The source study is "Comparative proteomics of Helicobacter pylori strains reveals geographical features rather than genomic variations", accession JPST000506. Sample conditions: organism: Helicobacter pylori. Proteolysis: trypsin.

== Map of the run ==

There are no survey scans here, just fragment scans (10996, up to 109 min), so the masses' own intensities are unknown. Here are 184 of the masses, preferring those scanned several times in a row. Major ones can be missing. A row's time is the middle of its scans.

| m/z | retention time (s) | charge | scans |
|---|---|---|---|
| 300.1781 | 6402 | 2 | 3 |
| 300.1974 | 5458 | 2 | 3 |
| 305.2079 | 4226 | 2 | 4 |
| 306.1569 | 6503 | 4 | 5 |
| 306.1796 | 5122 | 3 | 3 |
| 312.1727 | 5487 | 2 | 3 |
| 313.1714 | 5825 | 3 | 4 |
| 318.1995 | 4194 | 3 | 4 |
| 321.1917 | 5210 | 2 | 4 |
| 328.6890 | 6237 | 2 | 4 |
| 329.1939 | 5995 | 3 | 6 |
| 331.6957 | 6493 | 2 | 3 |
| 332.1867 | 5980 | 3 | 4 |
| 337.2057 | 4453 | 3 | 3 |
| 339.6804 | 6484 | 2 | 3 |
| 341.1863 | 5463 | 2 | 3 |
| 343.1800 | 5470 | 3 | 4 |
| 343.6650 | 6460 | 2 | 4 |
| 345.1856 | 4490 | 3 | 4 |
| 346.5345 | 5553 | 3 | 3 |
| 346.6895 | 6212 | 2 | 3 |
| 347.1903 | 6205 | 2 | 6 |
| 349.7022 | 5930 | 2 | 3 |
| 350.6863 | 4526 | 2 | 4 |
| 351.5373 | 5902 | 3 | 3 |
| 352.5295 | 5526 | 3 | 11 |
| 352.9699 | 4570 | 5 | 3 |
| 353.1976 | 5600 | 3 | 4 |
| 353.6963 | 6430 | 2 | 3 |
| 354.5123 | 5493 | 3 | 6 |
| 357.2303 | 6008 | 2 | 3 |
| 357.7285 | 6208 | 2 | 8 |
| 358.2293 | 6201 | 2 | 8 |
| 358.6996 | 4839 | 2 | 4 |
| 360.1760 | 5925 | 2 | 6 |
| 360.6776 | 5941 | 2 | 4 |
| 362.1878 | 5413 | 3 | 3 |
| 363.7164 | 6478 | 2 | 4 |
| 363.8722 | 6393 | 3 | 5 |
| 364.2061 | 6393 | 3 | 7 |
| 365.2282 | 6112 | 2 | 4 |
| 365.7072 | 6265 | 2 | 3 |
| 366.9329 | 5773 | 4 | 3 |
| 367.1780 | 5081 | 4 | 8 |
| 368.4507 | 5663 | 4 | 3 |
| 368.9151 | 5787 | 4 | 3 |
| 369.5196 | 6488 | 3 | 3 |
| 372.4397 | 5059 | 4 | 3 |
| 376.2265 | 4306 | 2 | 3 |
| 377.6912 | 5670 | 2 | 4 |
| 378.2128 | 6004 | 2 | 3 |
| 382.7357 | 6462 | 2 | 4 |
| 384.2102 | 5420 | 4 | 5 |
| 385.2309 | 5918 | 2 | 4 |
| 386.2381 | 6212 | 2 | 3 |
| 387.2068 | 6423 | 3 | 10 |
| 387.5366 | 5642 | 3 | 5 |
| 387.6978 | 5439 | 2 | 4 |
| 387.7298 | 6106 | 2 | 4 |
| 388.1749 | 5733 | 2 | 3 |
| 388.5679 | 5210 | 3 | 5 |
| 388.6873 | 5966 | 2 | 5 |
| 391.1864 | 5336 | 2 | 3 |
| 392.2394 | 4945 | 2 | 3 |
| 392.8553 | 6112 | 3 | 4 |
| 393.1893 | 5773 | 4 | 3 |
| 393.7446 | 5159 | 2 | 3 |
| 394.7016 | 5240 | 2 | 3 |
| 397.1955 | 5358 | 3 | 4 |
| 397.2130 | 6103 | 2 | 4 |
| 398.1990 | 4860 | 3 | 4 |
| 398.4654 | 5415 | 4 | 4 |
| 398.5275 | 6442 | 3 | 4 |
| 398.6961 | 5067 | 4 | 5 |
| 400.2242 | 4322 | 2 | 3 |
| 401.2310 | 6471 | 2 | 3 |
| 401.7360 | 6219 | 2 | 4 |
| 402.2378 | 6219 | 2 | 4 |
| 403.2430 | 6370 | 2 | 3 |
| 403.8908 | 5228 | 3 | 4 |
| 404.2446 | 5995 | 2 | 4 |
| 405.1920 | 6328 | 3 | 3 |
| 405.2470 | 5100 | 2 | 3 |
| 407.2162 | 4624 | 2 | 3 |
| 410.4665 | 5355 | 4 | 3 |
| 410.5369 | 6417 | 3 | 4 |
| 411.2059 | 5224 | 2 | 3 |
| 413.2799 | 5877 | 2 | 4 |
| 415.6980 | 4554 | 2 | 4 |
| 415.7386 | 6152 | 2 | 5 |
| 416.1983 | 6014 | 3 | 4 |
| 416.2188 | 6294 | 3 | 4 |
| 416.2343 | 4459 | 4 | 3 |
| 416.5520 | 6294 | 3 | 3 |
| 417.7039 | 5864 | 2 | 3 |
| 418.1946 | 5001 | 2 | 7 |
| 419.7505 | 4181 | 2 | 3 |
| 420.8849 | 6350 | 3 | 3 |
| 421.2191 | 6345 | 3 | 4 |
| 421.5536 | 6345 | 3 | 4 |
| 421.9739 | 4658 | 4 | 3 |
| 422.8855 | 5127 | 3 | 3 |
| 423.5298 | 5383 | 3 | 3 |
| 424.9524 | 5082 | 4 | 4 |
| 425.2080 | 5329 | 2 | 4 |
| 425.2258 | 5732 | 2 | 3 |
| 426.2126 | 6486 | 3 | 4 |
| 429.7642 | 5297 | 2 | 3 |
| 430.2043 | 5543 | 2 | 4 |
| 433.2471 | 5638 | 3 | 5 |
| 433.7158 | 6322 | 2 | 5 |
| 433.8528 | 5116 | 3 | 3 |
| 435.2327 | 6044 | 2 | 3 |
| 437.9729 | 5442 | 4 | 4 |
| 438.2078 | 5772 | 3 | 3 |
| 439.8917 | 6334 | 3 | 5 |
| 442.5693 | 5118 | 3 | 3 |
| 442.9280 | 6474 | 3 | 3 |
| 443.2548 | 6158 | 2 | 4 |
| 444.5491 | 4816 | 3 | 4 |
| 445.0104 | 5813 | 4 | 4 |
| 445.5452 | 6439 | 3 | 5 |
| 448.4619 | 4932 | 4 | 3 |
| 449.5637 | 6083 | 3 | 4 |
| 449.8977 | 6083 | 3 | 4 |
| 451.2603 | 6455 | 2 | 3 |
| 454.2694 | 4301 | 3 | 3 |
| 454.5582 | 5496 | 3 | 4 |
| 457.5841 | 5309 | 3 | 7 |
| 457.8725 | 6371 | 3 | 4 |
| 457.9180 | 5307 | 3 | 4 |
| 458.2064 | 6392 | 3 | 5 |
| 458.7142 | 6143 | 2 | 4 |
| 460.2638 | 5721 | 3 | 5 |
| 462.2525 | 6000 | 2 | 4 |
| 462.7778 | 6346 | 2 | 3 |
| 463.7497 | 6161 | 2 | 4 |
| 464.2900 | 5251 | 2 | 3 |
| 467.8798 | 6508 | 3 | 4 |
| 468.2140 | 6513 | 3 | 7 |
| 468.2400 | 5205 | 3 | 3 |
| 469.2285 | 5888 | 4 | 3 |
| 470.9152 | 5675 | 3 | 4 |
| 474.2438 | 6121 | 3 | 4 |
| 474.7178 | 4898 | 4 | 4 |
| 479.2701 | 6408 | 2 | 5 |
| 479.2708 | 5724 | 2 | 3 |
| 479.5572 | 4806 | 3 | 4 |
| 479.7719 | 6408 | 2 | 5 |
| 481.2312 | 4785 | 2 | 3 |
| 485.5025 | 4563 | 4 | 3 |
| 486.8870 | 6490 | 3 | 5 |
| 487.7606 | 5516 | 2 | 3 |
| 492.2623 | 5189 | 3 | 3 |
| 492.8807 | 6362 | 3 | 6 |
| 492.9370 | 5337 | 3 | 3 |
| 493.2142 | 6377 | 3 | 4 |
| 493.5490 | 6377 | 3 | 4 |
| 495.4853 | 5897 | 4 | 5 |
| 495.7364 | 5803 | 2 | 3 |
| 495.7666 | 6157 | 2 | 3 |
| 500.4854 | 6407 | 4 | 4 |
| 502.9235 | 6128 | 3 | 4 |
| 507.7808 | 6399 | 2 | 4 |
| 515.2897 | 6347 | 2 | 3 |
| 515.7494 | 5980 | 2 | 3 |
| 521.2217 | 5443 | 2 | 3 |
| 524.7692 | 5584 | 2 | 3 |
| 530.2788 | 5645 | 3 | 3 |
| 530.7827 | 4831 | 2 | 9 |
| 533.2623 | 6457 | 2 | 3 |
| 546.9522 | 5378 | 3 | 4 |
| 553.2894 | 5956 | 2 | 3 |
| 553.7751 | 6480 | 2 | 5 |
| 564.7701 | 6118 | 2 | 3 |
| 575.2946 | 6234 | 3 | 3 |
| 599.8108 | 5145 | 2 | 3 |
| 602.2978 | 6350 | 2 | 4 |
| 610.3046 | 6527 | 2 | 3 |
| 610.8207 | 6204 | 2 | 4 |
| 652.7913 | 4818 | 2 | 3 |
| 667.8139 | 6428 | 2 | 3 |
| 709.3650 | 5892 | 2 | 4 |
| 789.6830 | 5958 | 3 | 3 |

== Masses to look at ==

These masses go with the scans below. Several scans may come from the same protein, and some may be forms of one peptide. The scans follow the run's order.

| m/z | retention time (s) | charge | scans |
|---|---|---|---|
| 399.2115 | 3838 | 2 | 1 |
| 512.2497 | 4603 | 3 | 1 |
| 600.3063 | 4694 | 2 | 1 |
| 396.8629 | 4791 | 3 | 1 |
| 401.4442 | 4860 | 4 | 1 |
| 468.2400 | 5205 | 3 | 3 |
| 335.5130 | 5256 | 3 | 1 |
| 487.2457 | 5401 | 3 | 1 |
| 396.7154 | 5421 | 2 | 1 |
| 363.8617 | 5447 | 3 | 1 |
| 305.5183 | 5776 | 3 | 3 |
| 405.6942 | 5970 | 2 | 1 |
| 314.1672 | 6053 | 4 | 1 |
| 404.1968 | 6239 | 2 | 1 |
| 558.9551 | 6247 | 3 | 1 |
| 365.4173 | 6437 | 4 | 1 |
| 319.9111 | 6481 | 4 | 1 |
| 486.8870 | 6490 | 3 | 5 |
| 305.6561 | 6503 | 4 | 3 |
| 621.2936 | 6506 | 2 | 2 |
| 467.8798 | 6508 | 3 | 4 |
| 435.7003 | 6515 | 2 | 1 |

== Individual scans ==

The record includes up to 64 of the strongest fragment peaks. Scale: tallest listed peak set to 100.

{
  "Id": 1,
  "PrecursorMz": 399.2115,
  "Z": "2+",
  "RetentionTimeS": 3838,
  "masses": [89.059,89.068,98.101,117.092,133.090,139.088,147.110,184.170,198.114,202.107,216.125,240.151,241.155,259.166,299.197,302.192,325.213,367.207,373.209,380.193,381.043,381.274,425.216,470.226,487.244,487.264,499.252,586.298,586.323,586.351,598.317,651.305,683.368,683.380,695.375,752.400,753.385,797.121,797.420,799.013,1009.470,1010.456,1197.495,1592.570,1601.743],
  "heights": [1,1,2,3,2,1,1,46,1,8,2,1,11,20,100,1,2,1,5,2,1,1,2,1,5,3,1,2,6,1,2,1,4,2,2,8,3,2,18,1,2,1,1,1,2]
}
Peptide candidates:
  (cam)-GPVNPEK (prob. 40%)
Source protein: Small ribosomal subunit protein bS1 (rpsA, P56008), if the peptide is right
Peak labels:
mz,ion
147.110,y1
373.209,y3
425.216,b4
470.226,y4-NH3
487.244,y4
586.323,y5
651.305,b6
683.368,y6

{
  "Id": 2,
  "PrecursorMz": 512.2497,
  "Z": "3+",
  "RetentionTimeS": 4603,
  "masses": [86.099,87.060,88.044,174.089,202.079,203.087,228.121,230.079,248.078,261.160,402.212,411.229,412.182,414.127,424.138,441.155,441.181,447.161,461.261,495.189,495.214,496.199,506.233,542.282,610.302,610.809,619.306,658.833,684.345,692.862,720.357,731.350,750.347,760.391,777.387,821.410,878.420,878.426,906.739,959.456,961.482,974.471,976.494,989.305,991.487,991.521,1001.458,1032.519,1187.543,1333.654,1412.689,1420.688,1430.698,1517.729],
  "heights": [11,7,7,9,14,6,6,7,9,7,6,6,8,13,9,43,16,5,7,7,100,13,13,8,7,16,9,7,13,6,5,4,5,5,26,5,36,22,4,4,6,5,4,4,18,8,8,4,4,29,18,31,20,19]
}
Peptide candidates:
  NSNDLIGHSHAQNK (prob. 99%)
Source protein: 7-cyano-7-deazaguanine synthase (queC, A0A086RTZ9)
Peak labels:
mz,ion
86.099,imm. L/I
174.089,a2
202.079,b2
261.160,y2
414.127,b4-NH3
610.302,y11^2+
658.833,y12-NH3^2+
684.345,y6
821.410,y7
878.420,y8
974.471,y9-NH3
991.521,y9
1333.654,y12
1420.688,y13

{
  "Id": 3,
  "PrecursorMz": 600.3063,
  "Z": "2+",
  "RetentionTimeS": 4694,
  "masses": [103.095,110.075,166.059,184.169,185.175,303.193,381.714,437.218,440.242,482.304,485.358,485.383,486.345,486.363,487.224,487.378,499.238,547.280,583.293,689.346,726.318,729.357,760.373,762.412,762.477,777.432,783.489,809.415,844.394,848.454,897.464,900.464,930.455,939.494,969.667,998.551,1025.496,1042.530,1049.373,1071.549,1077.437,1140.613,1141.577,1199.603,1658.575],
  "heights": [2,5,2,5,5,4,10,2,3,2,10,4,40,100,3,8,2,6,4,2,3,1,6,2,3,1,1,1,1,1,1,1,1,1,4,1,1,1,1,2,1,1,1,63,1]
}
Peptide candidates:
  (cam)-RGSISMAHAGR (prob. 15%)
  (cam)-RGSLSMAHAGR (prob. 15%)
I/L variants: identical fragment masses.
Source protein: Peptidyl-prolyl cis-trans isomerase (ppiA, O25982), if the peptide is right
Peak labels under the best match:
mz,ion
110.075,imm. H
440.242,y4
689.346,b6
729.357,y7
760.373,b7
1025.496,b10

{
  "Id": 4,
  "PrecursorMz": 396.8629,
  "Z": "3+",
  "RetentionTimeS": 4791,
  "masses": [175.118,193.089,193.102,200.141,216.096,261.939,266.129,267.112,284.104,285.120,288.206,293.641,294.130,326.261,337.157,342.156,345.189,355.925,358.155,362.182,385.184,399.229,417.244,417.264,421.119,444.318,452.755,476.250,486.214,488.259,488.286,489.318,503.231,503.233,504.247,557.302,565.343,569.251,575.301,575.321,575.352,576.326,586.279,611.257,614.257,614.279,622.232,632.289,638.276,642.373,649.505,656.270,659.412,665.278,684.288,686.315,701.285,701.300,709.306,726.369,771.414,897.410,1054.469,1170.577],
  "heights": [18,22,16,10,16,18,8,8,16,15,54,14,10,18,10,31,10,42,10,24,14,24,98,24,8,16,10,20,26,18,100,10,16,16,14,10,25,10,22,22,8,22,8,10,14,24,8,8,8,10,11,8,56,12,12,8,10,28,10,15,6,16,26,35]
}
Peptide candidates:
  (cam)-YHQQSAEIR (prob. 60%)
  YH(cam)QQSAEIR (prob. 15%)
The fragments leave the site open.
Source protein: 5'-nucleotidase, lipoprotein e(P4) family (HGK51_06145, A0ABD7CDB6), if the peptide is right
Peak labels under the best match:
mz,ion
175.118,y1
193.102,a1
288.206,y2
342.156,b5-H2O^2+
358.155,b2
417.244,y3
486.214,b3
488.286,y4
557.302,y5-H2O
575.321,y5
586.279,a4
614.279,b4
684.288,b5-NH3
701.300,b5

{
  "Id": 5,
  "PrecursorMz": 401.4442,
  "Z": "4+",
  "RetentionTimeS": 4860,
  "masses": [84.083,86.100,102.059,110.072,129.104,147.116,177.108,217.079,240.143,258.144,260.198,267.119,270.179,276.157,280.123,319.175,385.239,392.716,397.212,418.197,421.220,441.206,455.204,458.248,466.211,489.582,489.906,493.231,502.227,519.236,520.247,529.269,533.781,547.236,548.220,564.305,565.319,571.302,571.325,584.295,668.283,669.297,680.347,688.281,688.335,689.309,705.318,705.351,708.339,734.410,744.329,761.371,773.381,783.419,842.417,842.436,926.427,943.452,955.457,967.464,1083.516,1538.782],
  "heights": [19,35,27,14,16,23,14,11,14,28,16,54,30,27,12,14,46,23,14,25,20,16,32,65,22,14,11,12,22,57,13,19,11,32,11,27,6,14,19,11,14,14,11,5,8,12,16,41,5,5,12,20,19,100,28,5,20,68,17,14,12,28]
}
Peptide candidates:
  M(ox)RNELTHSVNEEK (prob. 99%)
Source protein: Flagellar assembly protein FliH (B0X41_00695, A0AB36KE81)
Peak labels:
mz,ion
86.100,imm. L/I
110.072,imm. H
129.104,y1-H2O
147.116,y1
258.144,y2-H2O
276.157,y2
418.197,b3
441.206,b7-NH3^2+
493.231,b8^2+
502.227,y4-NH3
519.236,y4
520.247,y9-NH3^2+
547.236,b4
584.295,y10-H2O^2+
688.335,y6-NH3
705.351,y6
744.329,b6-NH3
761.371,b6
842.417,y7
926.427,y8-NH3
943.452,y8
967.464,b8-H2O

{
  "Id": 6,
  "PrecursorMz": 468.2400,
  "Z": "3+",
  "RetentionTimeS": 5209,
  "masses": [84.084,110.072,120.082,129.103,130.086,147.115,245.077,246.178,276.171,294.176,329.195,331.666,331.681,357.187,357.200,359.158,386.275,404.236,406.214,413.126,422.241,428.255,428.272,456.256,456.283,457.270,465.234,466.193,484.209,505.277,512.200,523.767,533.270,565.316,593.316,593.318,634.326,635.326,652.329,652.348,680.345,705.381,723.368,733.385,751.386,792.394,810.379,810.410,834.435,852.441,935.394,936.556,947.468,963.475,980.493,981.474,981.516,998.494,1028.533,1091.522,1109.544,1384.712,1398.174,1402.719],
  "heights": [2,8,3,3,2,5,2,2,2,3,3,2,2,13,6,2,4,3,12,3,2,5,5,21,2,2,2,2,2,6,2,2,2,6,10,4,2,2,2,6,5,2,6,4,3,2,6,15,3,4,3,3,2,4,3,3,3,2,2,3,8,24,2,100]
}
Peptide candidates:
  RAEVHSATEQFK (prob. 99%)
Source protein: NADH-quinone oxidoreductase subunit I (nuoI, Q9ZJV9)
Peak labels:
mz,ion
110.072,imm. H
120.082,imm. F
129.103,y1-H2O
130.086,y1-NH3
147.115,y1
276.171,y2-H2O
294.176,y2
329.195,a3
331.666,b6-H2O^2+
357.187,b3
359.158,TEQ internal
422.241,y3
456.256,b4
465.234,y8-H2O^2+
523.767,y9^2+
533.270,y4-H2O
593.316,b5
634.326,y5-H2O
652.329,y5
680.345,b6
723.368,y6
733.385,b7-H2O
751.386,b7
792.394,y7-H2O
810.410,y7
834.435,b8-H2O
852.441,b8
947.468,y8
963.475,b9-H2O
981.474,b9
1028.533,y9-H2O
1091.522,b10-H2O
1109.544,b10

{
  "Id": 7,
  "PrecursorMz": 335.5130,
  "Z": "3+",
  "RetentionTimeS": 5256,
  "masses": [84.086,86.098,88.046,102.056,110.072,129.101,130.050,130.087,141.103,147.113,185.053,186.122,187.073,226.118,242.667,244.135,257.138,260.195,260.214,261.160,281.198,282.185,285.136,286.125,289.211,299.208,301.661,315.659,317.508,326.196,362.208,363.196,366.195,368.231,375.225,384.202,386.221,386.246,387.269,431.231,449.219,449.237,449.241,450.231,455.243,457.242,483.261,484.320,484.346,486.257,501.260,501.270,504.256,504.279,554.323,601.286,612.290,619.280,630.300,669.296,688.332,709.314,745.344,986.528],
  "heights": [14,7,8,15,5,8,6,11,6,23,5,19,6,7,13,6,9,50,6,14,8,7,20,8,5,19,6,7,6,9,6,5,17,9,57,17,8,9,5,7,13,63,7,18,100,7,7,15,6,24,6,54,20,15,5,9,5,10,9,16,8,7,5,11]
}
Peptide candidates:
  (cam)-KLSDEDIK (prob. 65%)
  K(cam)LSDEDIK (prob. 25%)
The fragments leave the site open.
Source protein: Cytochrome c (RGC63_01290, A0AAW9KTH0) (or a close relative)
Peak labels under the best match:
mz,ion
86.098,imm. L/I
102.056,imm. E
129.101,y1-H2O
130.087,y1-NH3
141.103,b2-H2O^2+
147.113,y1
186.122,b1
260.195,y2
281.198,b2-H2O
282.185,b2-NH3
299.208,b2
315.659,b5^2+
368.231,b3-H2O
375.225,y3
386.246,b3
483.261,b4-H2O
486.257,y4-H2O
501.270,b4
601.286,y5-H2O
612.290,b5-H2O
630.300,b5
745.344,b6

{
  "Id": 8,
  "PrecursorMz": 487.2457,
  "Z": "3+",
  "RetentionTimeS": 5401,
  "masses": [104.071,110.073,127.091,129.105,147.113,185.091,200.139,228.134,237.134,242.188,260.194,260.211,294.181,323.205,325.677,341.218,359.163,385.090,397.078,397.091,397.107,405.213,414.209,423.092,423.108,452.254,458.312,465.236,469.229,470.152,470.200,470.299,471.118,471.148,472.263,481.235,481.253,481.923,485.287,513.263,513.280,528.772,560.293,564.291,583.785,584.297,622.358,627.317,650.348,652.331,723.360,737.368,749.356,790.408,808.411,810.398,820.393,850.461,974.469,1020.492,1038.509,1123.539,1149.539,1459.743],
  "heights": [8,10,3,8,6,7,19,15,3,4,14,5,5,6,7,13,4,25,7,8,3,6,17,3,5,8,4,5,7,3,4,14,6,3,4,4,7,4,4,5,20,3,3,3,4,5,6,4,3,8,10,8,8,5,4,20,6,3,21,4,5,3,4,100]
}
Against scan 6, the neutral mass is about 57.02 Da heavier. Recurring here: that scan's y1, y2, y5, y6 and y7. Moved by the same mass: scan 6's b3 to 414.209, b4 to 513.280, b5 to 650.348, b6 to 737.368, b7 to 808.411.
Peptide candidates:
  (cam)-RAEVHSATEQFK (prob. 65%)
  RAE(cam)VHSATEQFK (prob. 10%)
The fragments leave the site open.
Source protein: NADH-quinone oxidoreductase subunit I (nuoI, Q9ZJV9), if the peptide is right
Peak labels under the best match:
mz,ion
110.073,imm. H
147.113,y1
294.181,y2
325.677,b5^2+
405.213,y3-NH3
414.209,b3
465.236,y8-H2O^2+
481.253,p-H2O^3+
485.287,a4
513.280,b4
583.785,b10^2+
650.348,b5
652.331,y5
723.360,y6
737.368,b6
790.408,b7-H2O
808.411,b7
810.398,y7
1020.492,b9-H2O
1038.509,b9
1149.539,b10-NH3

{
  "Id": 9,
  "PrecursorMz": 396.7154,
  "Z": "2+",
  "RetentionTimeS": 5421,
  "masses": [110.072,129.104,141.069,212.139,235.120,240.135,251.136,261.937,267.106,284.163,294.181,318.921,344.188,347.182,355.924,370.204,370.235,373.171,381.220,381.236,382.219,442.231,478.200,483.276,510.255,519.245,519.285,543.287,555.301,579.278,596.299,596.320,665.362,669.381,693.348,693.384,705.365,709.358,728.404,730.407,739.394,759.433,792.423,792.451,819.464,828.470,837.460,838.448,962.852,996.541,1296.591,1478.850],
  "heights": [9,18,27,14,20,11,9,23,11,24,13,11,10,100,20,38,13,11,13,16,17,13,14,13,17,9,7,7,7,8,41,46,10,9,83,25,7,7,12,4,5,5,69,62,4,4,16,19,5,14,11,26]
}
Peptide candidates:
  VPSQSFK (prob. 70%)
Source protein: Ferrous iron transport protein B (feoB, A0A7K1P232), if the peptide is right
Peak labels:
mz,ion
129.104,y1-H2O
284.163,b3
294.181,y2
347.182,y6^2+
381.220,y3
579.278,y5-NH3
596.299,y5
693.348,y6
792.423,p

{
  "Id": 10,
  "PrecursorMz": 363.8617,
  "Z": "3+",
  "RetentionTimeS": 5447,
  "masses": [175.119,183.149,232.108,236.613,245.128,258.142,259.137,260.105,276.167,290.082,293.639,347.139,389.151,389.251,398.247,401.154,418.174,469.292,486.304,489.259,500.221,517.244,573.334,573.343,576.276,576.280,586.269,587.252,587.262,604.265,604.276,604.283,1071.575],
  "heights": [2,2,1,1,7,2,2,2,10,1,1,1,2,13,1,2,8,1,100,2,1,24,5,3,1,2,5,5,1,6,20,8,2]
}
Peptide candidates:
  KEC(cam)VSPLTR (prob. 50%)
  KEC(cam)VSPITR (prob. 50%)
I/L variants: identical fragment masses.
Source protein: 5'-nucleotidase, lipoprotein e(P4) family (HGK51_06145, A0ABD7CDB6)
Peak labels under the best match:
mz,ion
175.119,y1
258.142,b2
259.137,y2-NH3
260.105,C(cam)V internal
276.167,y2
290.082,EC(cam) internal
293.639,b5-H2O^2+
347.139,C(cam)VS internal
389.151,EC(cam)V internal
389.251,y3
418.174,b3
486.304,y4
500.221,b4-NH3
517.244,b4
573.334,y5
576.280,a5
586.269,b5-H2O
587.252,b5-NH3
604.276,b5

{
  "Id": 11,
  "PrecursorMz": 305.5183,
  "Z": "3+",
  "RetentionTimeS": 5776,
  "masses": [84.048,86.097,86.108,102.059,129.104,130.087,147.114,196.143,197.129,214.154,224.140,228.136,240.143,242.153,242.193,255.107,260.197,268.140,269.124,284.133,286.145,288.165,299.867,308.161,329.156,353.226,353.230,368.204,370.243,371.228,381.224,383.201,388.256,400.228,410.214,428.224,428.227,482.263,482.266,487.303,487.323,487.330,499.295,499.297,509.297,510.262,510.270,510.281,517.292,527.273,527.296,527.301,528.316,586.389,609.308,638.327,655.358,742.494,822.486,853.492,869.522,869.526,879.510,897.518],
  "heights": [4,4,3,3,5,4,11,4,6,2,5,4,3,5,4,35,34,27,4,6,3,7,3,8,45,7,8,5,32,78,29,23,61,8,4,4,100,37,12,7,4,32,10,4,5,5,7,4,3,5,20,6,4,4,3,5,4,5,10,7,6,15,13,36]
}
Peptide candidates:
  (cam)-DRVVQIK (prob. 60%)
  D(cam)RVVQIK (prob. 25%)
The fragments leave the site open.
Source protein: a variant or close relative of Chaperonin GroEL (groEL, P42383)
Peak labels under the best match:
mz,ion
86.097,imm. L/I
129.104,y1-H2O
130.087,y1-NH3
147.114,y1
260.197,y2
329.156,b2
370.243,y3-H2O
371.228,y3-NH3
388.256,y3
400.228,a3
410.214,b3-H2O
428.224,b3
487.323,y4
499.297,a4
510.270,b4-NH3
527.296,b4
586.389,y5
638.327,b5-NH3
655.358,b5
742.494,y6

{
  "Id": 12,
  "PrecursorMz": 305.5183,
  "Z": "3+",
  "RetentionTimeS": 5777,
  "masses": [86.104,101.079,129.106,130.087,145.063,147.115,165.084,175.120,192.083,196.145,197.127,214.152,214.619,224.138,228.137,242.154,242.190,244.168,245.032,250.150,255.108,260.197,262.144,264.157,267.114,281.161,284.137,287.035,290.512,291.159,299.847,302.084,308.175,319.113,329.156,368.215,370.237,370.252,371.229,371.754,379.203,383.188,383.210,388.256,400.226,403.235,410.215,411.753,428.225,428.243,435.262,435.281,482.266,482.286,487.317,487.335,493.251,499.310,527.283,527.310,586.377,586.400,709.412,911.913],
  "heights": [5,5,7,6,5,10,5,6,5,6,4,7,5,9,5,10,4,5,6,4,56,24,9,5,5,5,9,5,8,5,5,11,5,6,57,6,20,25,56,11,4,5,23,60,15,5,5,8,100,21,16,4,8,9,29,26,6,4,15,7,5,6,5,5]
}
Peptide candidates:
  (cam)-DRVVQIK (prob. 85%)
Source protein: a variant or close relative of Chaperonin GroEL (groEL, P42383)
Peak labels:
mz,ion
130.087,y1-NH3
145.063,a1
147.115,y1
165.084,b2^2+
214.619,b3^2+
228.137,VQ internal
242.154,QI internal
244.168,y4^2+
260.197,y2
264.157,b4^2+
299.847,p-NH3^3+
329.156,b2
371.229,y3-NH3
371.754,y6^2+
388.256,y3
400.226,a3
410.215,b3-H2O
428.225,b3
487.317,y4
527.283,b4
586.400,y5

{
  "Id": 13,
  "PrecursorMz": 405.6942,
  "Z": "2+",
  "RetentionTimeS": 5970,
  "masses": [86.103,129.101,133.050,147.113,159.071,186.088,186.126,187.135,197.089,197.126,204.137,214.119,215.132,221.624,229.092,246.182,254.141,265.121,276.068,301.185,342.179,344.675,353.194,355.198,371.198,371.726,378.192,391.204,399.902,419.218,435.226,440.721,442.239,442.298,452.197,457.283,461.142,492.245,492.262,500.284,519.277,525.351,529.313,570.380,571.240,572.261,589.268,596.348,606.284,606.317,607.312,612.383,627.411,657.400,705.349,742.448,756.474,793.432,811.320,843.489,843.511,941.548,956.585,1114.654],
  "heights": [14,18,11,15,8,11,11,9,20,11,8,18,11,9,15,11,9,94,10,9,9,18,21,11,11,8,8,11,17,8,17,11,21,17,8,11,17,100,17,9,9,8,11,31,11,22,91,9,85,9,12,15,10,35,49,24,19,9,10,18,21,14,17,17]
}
Peptide candidates: unidentified

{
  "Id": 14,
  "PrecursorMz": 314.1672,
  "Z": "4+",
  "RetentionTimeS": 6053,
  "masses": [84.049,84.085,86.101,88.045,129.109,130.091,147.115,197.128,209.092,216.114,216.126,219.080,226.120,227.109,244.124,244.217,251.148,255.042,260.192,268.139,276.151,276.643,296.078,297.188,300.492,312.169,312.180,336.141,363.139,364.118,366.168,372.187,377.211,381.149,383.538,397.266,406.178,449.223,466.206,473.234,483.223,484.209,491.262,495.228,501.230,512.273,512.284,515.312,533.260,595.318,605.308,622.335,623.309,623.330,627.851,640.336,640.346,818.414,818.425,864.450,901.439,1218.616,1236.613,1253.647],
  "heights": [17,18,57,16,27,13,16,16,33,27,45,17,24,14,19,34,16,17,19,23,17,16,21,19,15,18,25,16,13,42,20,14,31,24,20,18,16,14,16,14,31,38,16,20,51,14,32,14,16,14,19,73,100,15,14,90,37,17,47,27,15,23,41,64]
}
Peptide candidates:
  DKQEIQDHLK (prob. 99%)
Source protein: tRNA uridine 5-carboxymethylaminomethyl modification enzyme MnmG (mnmG, A0A7K1NYV0)
Peak labels:
mz,ion
147.115,y1
226.120,b2-H2O
260.192,y2
372.187,b3
377.211,y6^2+
381.149,QDH internal
473.234,a4
483.223,b4-H2O
484.209,b4-NH3
501.230,b4
512.284,y4
622.335,y5-H2O
623.309,y5-NH3
640.346,y5
864.450,y7-H2O
1253.647,p

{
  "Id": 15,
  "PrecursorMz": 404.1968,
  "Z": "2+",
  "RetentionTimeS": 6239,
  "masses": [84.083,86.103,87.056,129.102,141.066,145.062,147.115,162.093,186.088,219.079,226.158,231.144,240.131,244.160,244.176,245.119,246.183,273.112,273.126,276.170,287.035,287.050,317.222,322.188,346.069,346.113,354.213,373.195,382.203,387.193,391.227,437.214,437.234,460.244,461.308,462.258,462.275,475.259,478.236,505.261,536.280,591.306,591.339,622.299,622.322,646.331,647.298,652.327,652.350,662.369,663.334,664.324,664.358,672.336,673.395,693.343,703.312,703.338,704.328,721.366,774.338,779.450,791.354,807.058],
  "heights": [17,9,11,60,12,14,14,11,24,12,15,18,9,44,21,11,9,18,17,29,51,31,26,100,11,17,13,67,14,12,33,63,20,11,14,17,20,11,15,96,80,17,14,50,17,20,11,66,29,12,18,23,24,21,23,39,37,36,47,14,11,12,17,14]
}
Peptide candidates:
  NAC(cam)AFPK (prob. 60%)
Source protein: Glutamate racemase (murI, P56068), if the peptide is right
Peak labels:
mz,ion
87.056,a1
129.102,y1-H2O
147.115,y1
186.088,b2
226.158,y2-H2O
346.113,b3
391.227,y3
462.275,y4
622.299,y5
693.343,y6

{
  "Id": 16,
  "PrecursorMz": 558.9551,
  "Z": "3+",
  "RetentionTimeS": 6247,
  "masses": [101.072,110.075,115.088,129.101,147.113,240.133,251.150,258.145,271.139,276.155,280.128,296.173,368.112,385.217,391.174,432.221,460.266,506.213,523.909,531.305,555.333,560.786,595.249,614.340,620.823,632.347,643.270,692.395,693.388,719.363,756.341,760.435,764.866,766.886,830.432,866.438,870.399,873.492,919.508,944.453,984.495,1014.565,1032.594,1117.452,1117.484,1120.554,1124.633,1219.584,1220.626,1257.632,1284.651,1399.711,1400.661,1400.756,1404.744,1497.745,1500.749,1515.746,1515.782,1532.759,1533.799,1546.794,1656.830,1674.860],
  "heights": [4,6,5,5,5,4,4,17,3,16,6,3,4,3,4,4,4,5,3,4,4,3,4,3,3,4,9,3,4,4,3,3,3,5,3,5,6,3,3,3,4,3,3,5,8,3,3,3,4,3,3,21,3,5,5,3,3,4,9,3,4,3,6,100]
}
Peptide candidates:
  AAQK(cam)VHLNLHDDEK (prob. 65%)
  AAQKVH(cam)LNLHDDEK (prob. 10%)
  (cam)-AAQKVHLNLHDDEK (prob. 10%)
The fragments leave the site open.
Source protein: Chaperonin GroEL (groEL, P42383)
Peak labels under the best match:
mz,ion
101.072,imm. Q
115.088,a2
129.101,y1-H2O
147.113,y1
258.145,y2-H2O
271.139,b3
276.155,y2
385.217,AQK(cam) internal
460.266,b8^2+
506.213,y4
555.333,b5
643.270,y5
692.395,b6
756.341,y6
764.866,b13^2+
766.886,y12^2+
870.399,y7
919.508,b8
1014.565,b9-H2O
1032.594,b9
1120.554,y9
1219.584,y10
1399.711,b12
1404.744,y11
1515.746,y12-NH3
1532.759,y12
1674.860,p

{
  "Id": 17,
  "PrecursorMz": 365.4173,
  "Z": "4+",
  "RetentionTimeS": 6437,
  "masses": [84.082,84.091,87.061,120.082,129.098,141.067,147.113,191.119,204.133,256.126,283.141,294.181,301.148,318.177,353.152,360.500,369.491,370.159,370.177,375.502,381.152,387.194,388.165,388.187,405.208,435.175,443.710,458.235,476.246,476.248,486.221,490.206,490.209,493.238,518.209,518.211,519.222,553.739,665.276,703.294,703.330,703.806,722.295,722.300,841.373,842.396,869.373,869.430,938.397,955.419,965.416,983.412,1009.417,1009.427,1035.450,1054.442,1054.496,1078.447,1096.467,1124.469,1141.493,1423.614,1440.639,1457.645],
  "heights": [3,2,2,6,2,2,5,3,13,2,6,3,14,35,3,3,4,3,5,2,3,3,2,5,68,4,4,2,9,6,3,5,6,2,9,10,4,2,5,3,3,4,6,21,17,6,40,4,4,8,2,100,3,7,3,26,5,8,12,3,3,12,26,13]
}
Peptide candidates:
  (cam)-HEGHFGFNASNGK (prob. 70%)
Source protein: Chaperonin GroEL (groEL, P42383), if the peptide is right
Peak labels:
mz,ion
84.082,imm. K-NH3
120.082,imm. F
147.113,y1
204.133,y2
301.148,y3-NH3
318.177,y3
353.152,a3
381.152,b3
387.194,y4-H2O
388.187,y4-NH3
405.208,y4
458.235,y5-H2O
476.246,y5
518.211,b4
665.276,b5
722.300,b6
841.373,a7
869.373,b7
955.419,a8
983.412,b8
1054.442,b9
1141.493,b10

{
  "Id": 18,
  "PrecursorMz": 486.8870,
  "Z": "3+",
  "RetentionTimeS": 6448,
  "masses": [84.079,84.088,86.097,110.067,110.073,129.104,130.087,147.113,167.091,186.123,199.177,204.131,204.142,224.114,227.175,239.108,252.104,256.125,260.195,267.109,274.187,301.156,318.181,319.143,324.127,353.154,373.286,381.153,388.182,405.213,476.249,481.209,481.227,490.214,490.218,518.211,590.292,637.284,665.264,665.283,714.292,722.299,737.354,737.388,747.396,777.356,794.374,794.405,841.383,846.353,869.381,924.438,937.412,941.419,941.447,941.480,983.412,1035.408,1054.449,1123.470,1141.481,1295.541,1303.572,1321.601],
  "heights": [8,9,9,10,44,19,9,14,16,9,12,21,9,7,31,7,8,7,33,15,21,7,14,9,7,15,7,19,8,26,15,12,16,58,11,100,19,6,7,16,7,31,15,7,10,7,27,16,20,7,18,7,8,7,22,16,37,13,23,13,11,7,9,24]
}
Peptide candidates:
  (cam)-HEGHFGFNASNGK (prob. 60%)
  HEGH(cam)FGFNASNGK (prob. 10%)
The fragments leave the site open.
Source protein: Chaperonin GroEL (groEL, P42383), if the peptide is right
Peak labels under the best match:
mz,ion
110.073,imm. H
129.104,y1-H2O
130.087,y1-NH3
147.113,y1
167.091,a1
186.123,y2-H2O
204.131,y2
301.156,y3-NH3
318.181,y3
319.143,GFN internal
324.127,b2
353.154,a3
381.153,b3
388.182,y4-NH3
405.213,y4
476.249,y5
481.209,p-NH3^3+
490.214,a4
518.211,b4
590.292,y6
637.284,a5
665.283,b5
722.299,b6
737.354,y7
777.356,y8-NH3
794.374,y8
869.381,b7
924.438,y9-NH3
941.447,y9
983.412,b8
1054.449,b9
1123.470,b10-H2O
1141.481,b10
1295.541,b12-NH3

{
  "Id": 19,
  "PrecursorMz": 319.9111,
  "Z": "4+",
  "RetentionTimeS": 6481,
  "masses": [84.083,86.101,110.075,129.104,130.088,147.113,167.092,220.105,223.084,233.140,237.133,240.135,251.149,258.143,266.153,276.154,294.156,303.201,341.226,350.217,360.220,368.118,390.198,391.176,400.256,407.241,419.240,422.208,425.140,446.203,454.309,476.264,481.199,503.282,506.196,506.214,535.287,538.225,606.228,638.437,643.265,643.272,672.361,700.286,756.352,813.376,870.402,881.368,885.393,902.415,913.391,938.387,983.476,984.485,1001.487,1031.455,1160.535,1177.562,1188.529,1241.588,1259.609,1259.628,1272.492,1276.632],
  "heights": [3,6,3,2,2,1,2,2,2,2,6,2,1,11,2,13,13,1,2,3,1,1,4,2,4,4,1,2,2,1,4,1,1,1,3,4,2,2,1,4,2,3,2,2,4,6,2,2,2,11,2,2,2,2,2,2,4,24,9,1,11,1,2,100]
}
Peptide candidates:
  (cam)-VHLNLHDDEK (prob. 40%)
  VH(cam)LNLHDDEK (prob. 30%)
The fragments leave the site open.
Source protein: Chaperonin GroEL (groEL, P42383), if the peptide is right
Peak labels under the best match:
mz,ion
129.104,a1
130.088,y1-NH3
147.113,y1
258.143,y2-H2O
276.154,y2
294.156,b2
368.118,HDD internal
391.176,y3
407.241,b3
503.282,b4-H2O
506.214,y4
643.265,y5
756.352,y6
870.402,y7
983.476,y8
984.485,y8 isotope
1001.487,b8
1276.632,p

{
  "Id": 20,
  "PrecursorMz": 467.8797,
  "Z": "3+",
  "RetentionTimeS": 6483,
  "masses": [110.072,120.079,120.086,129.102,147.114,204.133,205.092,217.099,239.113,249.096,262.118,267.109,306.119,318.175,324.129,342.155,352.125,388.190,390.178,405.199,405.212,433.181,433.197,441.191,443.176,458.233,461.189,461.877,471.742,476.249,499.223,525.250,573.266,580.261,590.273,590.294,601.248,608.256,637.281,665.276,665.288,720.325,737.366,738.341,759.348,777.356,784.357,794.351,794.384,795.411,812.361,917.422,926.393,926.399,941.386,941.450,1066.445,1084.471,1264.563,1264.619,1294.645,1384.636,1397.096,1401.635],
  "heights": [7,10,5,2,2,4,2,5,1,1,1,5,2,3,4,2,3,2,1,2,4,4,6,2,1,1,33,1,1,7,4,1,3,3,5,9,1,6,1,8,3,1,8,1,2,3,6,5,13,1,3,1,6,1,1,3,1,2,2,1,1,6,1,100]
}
Peptide candidates:
  HEGHFGFNASNGK (prob. 99%)
Source protein: Chaperonin GroEL (groEL, P42383)
Peak labels:
mz,ion
110.072,imm. H
120.079,imm. F
129.102,y1-H2O
147.114,y1
204.133,y2
239.113,a2
249.096,b2-H2O
262.118,FN internal
267.109,b2
306.119,b3-H2O
318.175,y3
324.129,b3
342.155,GHF internal
388.190,y4-NH3
390.178,GFNA internal
405.212,y4
433.197,a4
443.176,b4-H2O
458.233,y5-H2O
461.189,b4
461.877,p-H2O^3+
476.249,y5
499.223,b9^2+
573.266,y6-NH3
580.261,a5
590.294,y6
608.256,b5
637.281,a6
665.276,b6
720.325,y7-NH3
737.366,y7
777.356,y8-NH3
784.357,a7
794.351,b7-H2O
794.384,y8
812.361,b7
926.393,b8
941.450,y9
1066.445,b10-H2O
1084.471,b10
1264.563,y12
1401.635,p

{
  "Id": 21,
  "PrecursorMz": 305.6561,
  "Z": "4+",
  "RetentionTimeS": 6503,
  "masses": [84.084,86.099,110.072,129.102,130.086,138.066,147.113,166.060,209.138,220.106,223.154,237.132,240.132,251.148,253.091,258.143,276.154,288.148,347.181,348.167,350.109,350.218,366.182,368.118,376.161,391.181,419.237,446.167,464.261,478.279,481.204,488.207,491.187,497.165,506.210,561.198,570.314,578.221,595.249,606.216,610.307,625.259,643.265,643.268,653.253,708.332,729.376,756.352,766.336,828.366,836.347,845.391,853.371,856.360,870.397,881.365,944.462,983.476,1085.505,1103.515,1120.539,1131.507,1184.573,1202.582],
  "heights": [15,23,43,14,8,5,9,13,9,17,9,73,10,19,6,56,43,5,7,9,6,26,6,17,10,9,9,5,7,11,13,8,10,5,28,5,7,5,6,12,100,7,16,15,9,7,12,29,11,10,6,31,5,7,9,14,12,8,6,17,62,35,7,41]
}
Peptide candidates:
  VHLNLHDDEK (prob. 99%)
Source protein: Chaperonin GroEL (groEL, P42383)
Peak labels:
mz,ion
110.072,imm. H
129.102,y1-H2O
130.086,y1-NH3
147.113,y1
209.138,a2
223.154,HL-CO internal
237.132,b2
251.148,HL internal
253.091,HD internal
258.143,y2-H2O
276.154,y2
350.218,b3
368.118,HDD internal
391.181,y3
464.261,b4
478.279,HLNL internal
481.204,LHDD internal
497.165,HDDE internal
506.210,y4
610.307,p^2+
625.259,y5-H2O
643.268,y5
756.352,y6
853.371,y7-NH3
870.397,y7
944.462,b8
983.476,y8
1103.515,y9-NH3
1120.539,y9

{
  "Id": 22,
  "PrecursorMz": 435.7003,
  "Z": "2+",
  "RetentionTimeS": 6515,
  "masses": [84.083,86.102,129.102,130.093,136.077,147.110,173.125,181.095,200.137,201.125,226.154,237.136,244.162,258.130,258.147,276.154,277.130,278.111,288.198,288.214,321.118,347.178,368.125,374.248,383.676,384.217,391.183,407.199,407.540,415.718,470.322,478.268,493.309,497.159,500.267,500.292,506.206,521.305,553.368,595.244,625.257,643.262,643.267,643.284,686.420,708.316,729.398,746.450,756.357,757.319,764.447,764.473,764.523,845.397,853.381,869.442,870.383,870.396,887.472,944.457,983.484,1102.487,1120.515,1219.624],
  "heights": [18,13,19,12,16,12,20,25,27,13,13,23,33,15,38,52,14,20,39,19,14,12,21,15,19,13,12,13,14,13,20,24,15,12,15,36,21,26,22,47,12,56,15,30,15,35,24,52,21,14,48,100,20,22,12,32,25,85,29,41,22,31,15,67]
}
Compared with scan 21, the neutral mass is about 349.21 Da lighter. Shared peaks include that scan's y1, y2, y3, y4, y5 and y6. Moved by the same mass: that scan's b8 to 595.244 (b5 here).
Peptide candidates:
  NLHDDEK (prob. 99%)
Source protein: Chaperonin GroEL (groEL, P42383)
Peak labels:
mz,ion
129.102,y1-H2O
147.110,y1
200.137,a2
258.147,y2-H2O
276.154,y2
347.178,b3-H2O
391.183,y3
506.206,y4
595.244,b5
625.257,y5-H2O
643.267,y5
756.357,y6
870.396,p

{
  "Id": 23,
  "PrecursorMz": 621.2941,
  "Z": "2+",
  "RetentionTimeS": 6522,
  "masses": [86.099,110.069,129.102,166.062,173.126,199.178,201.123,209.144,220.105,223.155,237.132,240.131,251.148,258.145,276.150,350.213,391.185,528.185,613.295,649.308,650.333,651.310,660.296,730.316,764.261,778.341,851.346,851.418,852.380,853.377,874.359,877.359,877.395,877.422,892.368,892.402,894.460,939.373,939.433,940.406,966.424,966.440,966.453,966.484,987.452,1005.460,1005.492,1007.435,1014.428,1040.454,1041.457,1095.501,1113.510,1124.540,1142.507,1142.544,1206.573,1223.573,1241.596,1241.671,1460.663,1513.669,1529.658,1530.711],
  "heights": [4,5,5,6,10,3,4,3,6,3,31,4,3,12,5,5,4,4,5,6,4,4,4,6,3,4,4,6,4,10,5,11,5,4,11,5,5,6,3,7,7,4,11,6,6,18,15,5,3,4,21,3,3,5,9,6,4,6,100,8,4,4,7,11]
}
Against scan 21, the neutral mass is about 21.98 Da heavier. The peaks in common include that scan's b2, b3 and y3. Moved by the same mass: that scan's b8 to 966.440, y4 to 528.185, y6 to 778.341, y7 to 892.368, y8 to 1005.460.
Peptide candidates:
  VHLNLHDDEK plus a sodium ion in place of a proton (+21.982 Da), site not determined (prob. 90%)
Source protein: Chaperonin GroEL (groEL, P42383)
Peak labels:
mz,ion
86.099,imm. L/I
110.069,imm. H
129.102,y1-H2O
237.132,b2
258.145,y2-H2O
350.213,b3
391.185,y3
528.185,y4
778.341,y6
851.418,b7
874.359,y7-H2O
892.368,y7
966.440,b8
987.452,y8-H2O
1005.460,y8
1095.501,b9
1142.507,y9

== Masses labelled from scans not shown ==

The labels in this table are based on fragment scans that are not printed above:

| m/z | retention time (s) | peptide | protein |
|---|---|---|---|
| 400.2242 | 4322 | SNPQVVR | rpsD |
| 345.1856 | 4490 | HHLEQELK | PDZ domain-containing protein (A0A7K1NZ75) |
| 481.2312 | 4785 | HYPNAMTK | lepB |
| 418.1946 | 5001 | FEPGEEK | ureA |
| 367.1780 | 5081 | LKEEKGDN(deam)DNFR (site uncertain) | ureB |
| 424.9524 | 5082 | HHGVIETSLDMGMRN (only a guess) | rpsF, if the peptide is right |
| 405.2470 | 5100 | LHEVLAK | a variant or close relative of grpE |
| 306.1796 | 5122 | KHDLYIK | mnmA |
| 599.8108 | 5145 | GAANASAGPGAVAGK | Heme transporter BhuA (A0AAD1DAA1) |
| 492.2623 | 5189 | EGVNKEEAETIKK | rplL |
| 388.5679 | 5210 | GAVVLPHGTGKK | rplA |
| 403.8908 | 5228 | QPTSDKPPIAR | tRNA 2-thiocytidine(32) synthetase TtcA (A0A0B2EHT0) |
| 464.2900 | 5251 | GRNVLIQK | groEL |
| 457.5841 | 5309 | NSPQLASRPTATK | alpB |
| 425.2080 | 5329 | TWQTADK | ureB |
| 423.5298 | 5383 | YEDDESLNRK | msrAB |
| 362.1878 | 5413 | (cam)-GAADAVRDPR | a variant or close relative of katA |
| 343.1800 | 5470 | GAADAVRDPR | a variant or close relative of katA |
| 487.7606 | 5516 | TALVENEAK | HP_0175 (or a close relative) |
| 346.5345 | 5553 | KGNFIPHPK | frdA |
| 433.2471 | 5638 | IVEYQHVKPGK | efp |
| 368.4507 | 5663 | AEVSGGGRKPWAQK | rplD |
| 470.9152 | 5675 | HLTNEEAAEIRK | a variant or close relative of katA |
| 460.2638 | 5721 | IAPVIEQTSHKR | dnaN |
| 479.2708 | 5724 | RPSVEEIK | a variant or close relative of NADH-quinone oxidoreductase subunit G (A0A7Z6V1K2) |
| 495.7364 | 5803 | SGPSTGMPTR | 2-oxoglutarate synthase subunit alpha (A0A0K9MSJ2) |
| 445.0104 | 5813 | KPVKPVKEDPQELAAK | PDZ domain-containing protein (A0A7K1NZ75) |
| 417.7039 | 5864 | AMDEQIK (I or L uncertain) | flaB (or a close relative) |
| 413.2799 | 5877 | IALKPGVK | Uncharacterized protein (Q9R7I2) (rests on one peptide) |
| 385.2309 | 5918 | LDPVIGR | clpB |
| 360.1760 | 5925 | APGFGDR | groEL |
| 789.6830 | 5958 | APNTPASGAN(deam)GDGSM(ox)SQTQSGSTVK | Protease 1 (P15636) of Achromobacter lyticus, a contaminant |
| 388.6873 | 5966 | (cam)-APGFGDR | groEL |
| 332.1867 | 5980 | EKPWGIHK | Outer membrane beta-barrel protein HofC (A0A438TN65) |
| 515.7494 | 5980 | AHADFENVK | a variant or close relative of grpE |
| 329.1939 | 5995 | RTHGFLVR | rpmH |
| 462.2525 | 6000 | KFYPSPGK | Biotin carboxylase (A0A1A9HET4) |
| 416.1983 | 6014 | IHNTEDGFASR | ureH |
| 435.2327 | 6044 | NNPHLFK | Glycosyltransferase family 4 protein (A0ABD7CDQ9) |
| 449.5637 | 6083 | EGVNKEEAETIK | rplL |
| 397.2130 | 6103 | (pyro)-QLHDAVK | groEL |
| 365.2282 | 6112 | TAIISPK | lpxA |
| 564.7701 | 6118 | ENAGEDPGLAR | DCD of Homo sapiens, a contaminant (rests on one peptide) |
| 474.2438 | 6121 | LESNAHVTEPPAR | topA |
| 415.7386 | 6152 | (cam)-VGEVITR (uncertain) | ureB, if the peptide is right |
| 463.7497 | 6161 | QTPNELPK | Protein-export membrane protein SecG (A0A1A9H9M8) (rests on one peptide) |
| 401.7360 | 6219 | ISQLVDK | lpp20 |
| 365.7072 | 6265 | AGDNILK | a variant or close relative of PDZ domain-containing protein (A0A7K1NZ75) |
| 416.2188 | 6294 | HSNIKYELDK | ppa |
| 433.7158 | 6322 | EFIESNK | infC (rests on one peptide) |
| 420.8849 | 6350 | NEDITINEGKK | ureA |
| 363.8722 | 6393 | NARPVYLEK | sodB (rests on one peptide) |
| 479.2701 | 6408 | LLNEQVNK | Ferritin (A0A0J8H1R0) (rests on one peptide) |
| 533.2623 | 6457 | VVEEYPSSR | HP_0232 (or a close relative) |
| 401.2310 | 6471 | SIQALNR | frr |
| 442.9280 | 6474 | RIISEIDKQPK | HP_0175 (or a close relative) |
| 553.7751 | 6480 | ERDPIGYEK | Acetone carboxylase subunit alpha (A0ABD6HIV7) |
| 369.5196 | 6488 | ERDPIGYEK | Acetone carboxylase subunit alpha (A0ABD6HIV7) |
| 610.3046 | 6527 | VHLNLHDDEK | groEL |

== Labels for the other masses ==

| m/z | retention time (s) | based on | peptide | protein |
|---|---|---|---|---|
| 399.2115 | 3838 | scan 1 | (cam)-GPVNPEK (only a guess) | rpsA, if the peptide is right |
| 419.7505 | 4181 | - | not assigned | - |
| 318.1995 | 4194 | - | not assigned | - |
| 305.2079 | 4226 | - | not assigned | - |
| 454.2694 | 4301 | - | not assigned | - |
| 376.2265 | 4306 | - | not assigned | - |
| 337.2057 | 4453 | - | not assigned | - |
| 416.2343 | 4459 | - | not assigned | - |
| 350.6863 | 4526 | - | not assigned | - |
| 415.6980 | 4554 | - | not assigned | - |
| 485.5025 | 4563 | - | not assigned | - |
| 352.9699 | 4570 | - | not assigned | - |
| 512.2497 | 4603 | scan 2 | NSNDLIGHSHAQNK | queC |
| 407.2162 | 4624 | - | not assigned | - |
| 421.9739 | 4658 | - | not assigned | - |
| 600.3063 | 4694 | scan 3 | (cam)-RGSISMAHAGR (only a guess) | ppiA, if the peptide is right |
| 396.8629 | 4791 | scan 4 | (cam)-YHQQSAEIR (uncertain) | 5'-nucleotidase, lipoprotein e(P4) family (A0ABD7CDB6), if the peptide is right |
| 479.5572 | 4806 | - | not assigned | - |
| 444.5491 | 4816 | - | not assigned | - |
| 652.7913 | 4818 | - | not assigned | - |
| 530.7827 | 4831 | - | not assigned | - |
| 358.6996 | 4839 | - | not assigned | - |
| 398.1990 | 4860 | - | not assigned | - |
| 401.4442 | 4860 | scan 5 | M(ox)RNELTHSVNEEK | Flagellar assembly protein FliH (A0AB36KE81) |
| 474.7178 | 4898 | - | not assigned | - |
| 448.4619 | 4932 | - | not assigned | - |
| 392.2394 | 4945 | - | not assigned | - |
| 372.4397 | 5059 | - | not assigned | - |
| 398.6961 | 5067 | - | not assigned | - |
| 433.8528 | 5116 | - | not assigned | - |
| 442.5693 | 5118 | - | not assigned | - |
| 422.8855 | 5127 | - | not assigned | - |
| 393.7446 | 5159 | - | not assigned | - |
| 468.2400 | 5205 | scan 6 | RAEVHSATEQFK | nuoI |
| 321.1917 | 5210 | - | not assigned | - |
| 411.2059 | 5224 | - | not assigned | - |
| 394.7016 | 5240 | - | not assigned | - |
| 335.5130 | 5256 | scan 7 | (cam)-KLSDEDIK (site uncertain) | Cytochrome c (A0AAW9KTH0) (or a close relative) |
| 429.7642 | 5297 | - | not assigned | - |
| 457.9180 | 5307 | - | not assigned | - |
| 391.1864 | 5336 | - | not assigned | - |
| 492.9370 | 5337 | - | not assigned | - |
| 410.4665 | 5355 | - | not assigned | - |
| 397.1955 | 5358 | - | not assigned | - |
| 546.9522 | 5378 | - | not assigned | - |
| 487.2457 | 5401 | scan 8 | (cam)-RAEVHSATEQFK (uncertain) | nuoI, if the peptide is right |
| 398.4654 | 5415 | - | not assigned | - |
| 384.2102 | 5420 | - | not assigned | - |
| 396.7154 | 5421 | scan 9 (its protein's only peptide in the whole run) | VPSQSFK (uncertain) | feoB, if the peptide is right (rests on one peptide) |
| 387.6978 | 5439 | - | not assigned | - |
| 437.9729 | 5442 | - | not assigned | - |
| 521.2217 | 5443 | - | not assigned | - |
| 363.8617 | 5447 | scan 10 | KEC(cam)VSPLTR (I or L uncertain) | 5'-nucleotidase, lipoprotein e(P4) family (A0ABD7CDB6) |
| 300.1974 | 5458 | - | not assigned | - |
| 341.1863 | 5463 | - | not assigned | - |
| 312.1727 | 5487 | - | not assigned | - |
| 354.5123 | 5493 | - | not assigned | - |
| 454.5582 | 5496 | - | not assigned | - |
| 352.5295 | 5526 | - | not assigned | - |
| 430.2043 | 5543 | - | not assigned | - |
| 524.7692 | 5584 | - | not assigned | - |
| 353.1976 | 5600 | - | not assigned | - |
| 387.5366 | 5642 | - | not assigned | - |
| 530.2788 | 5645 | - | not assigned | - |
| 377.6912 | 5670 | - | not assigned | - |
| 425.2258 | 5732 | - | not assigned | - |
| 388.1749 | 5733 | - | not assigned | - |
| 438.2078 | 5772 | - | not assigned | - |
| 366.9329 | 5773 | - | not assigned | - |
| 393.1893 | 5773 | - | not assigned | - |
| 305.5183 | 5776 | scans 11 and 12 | (cam)-DRVVQIK | a variant or close relative of groEL |
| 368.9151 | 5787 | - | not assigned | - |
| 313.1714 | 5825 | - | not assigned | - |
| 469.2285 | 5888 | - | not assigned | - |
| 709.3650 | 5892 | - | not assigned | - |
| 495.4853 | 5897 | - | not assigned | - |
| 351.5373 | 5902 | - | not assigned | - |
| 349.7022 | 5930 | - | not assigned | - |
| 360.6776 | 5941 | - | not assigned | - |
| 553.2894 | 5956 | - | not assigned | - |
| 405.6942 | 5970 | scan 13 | not assigned | - |
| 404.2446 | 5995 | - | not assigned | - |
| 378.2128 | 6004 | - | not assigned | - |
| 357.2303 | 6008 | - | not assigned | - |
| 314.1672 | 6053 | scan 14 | DKQEIQDHLK | mnmG |
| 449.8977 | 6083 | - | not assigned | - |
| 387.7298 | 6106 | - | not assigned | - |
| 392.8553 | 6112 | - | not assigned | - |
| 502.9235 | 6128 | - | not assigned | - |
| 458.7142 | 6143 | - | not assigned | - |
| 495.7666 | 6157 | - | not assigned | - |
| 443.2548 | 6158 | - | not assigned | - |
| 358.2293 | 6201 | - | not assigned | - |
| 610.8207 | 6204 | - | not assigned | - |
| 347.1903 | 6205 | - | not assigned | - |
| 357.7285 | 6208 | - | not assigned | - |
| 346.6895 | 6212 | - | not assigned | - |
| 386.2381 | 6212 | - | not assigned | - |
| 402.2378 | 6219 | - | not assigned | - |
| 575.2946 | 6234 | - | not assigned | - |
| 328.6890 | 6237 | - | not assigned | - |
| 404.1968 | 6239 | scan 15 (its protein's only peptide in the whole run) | NAC(cam)AFPK (uncertain) | murI, if the peptide is right (rests on one peptide) |
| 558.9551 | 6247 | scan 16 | AAQK(cam)VHLNLHDDEK (site uncertain) | groEL |
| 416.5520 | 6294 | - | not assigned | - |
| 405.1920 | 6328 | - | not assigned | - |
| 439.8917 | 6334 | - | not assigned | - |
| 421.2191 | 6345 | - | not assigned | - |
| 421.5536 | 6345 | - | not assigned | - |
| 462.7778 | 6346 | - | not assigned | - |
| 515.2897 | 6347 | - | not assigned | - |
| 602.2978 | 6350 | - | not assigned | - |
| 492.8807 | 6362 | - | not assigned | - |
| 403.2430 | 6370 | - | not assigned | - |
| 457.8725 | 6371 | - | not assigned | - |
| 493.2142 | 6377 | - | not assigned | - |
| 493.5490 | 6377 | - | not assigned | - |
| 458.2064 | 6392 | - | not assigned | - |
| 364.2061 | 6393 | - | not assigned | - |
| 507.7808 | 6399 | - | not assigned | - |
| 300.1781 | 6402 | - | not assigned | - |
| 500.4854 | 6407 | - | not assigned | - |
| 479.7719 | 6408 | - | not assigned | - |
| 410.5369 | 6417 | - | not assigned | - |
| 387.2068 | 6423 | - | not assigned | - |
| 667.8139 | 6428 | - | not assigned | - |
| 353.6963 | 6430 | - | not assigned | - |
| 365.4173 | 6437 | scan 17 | (cam)-HEGHFGFNASNGK (uncertain) | groEL, if the peptide is right |
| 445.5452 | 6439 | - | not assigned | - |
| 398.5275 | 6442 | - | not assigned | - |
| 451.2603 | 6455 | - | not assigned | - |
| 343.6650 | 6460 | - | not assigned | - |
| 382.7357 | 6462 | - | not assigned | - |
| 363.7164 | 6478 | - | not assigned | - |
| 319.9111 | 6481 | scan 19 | (cam)-VHLNLHDDEK (only a guess) | groEL, if the peptide is right |
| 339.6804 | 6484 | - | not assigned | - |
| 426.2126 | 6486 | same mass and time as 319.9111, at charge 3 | (cam)-VHLNLHDDEK (only a guess) | groEL, if the peptide is right |
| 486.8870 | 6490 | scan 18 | (cam)-HEGHFGFNASNGK (uncertain) | groEL, if the peptide is right |
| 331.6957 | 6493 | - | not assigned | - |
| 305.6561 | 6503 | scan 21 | VHLNLHDDEK | groEL |
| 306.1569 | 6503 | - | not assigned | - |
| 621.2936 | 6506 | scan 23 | VHLNLHDDEK and a sodium ion in place of a proton (+21.982 Da), position not fixed by the fragments | groEL |
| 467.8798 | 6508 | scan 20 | HEGHFGFNASNGK | groEL |
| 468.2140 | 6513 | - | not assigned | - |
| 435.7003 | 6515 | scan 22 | NLHDDEK | groEL |

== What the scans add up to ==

- Scans 11, 12, 16, 20, 21, 22 and 23: 5 peptides of Chaperonin GroEL (groEL, P42383) or of its close relatives. Scans 17, 18 and 19 may belong here too.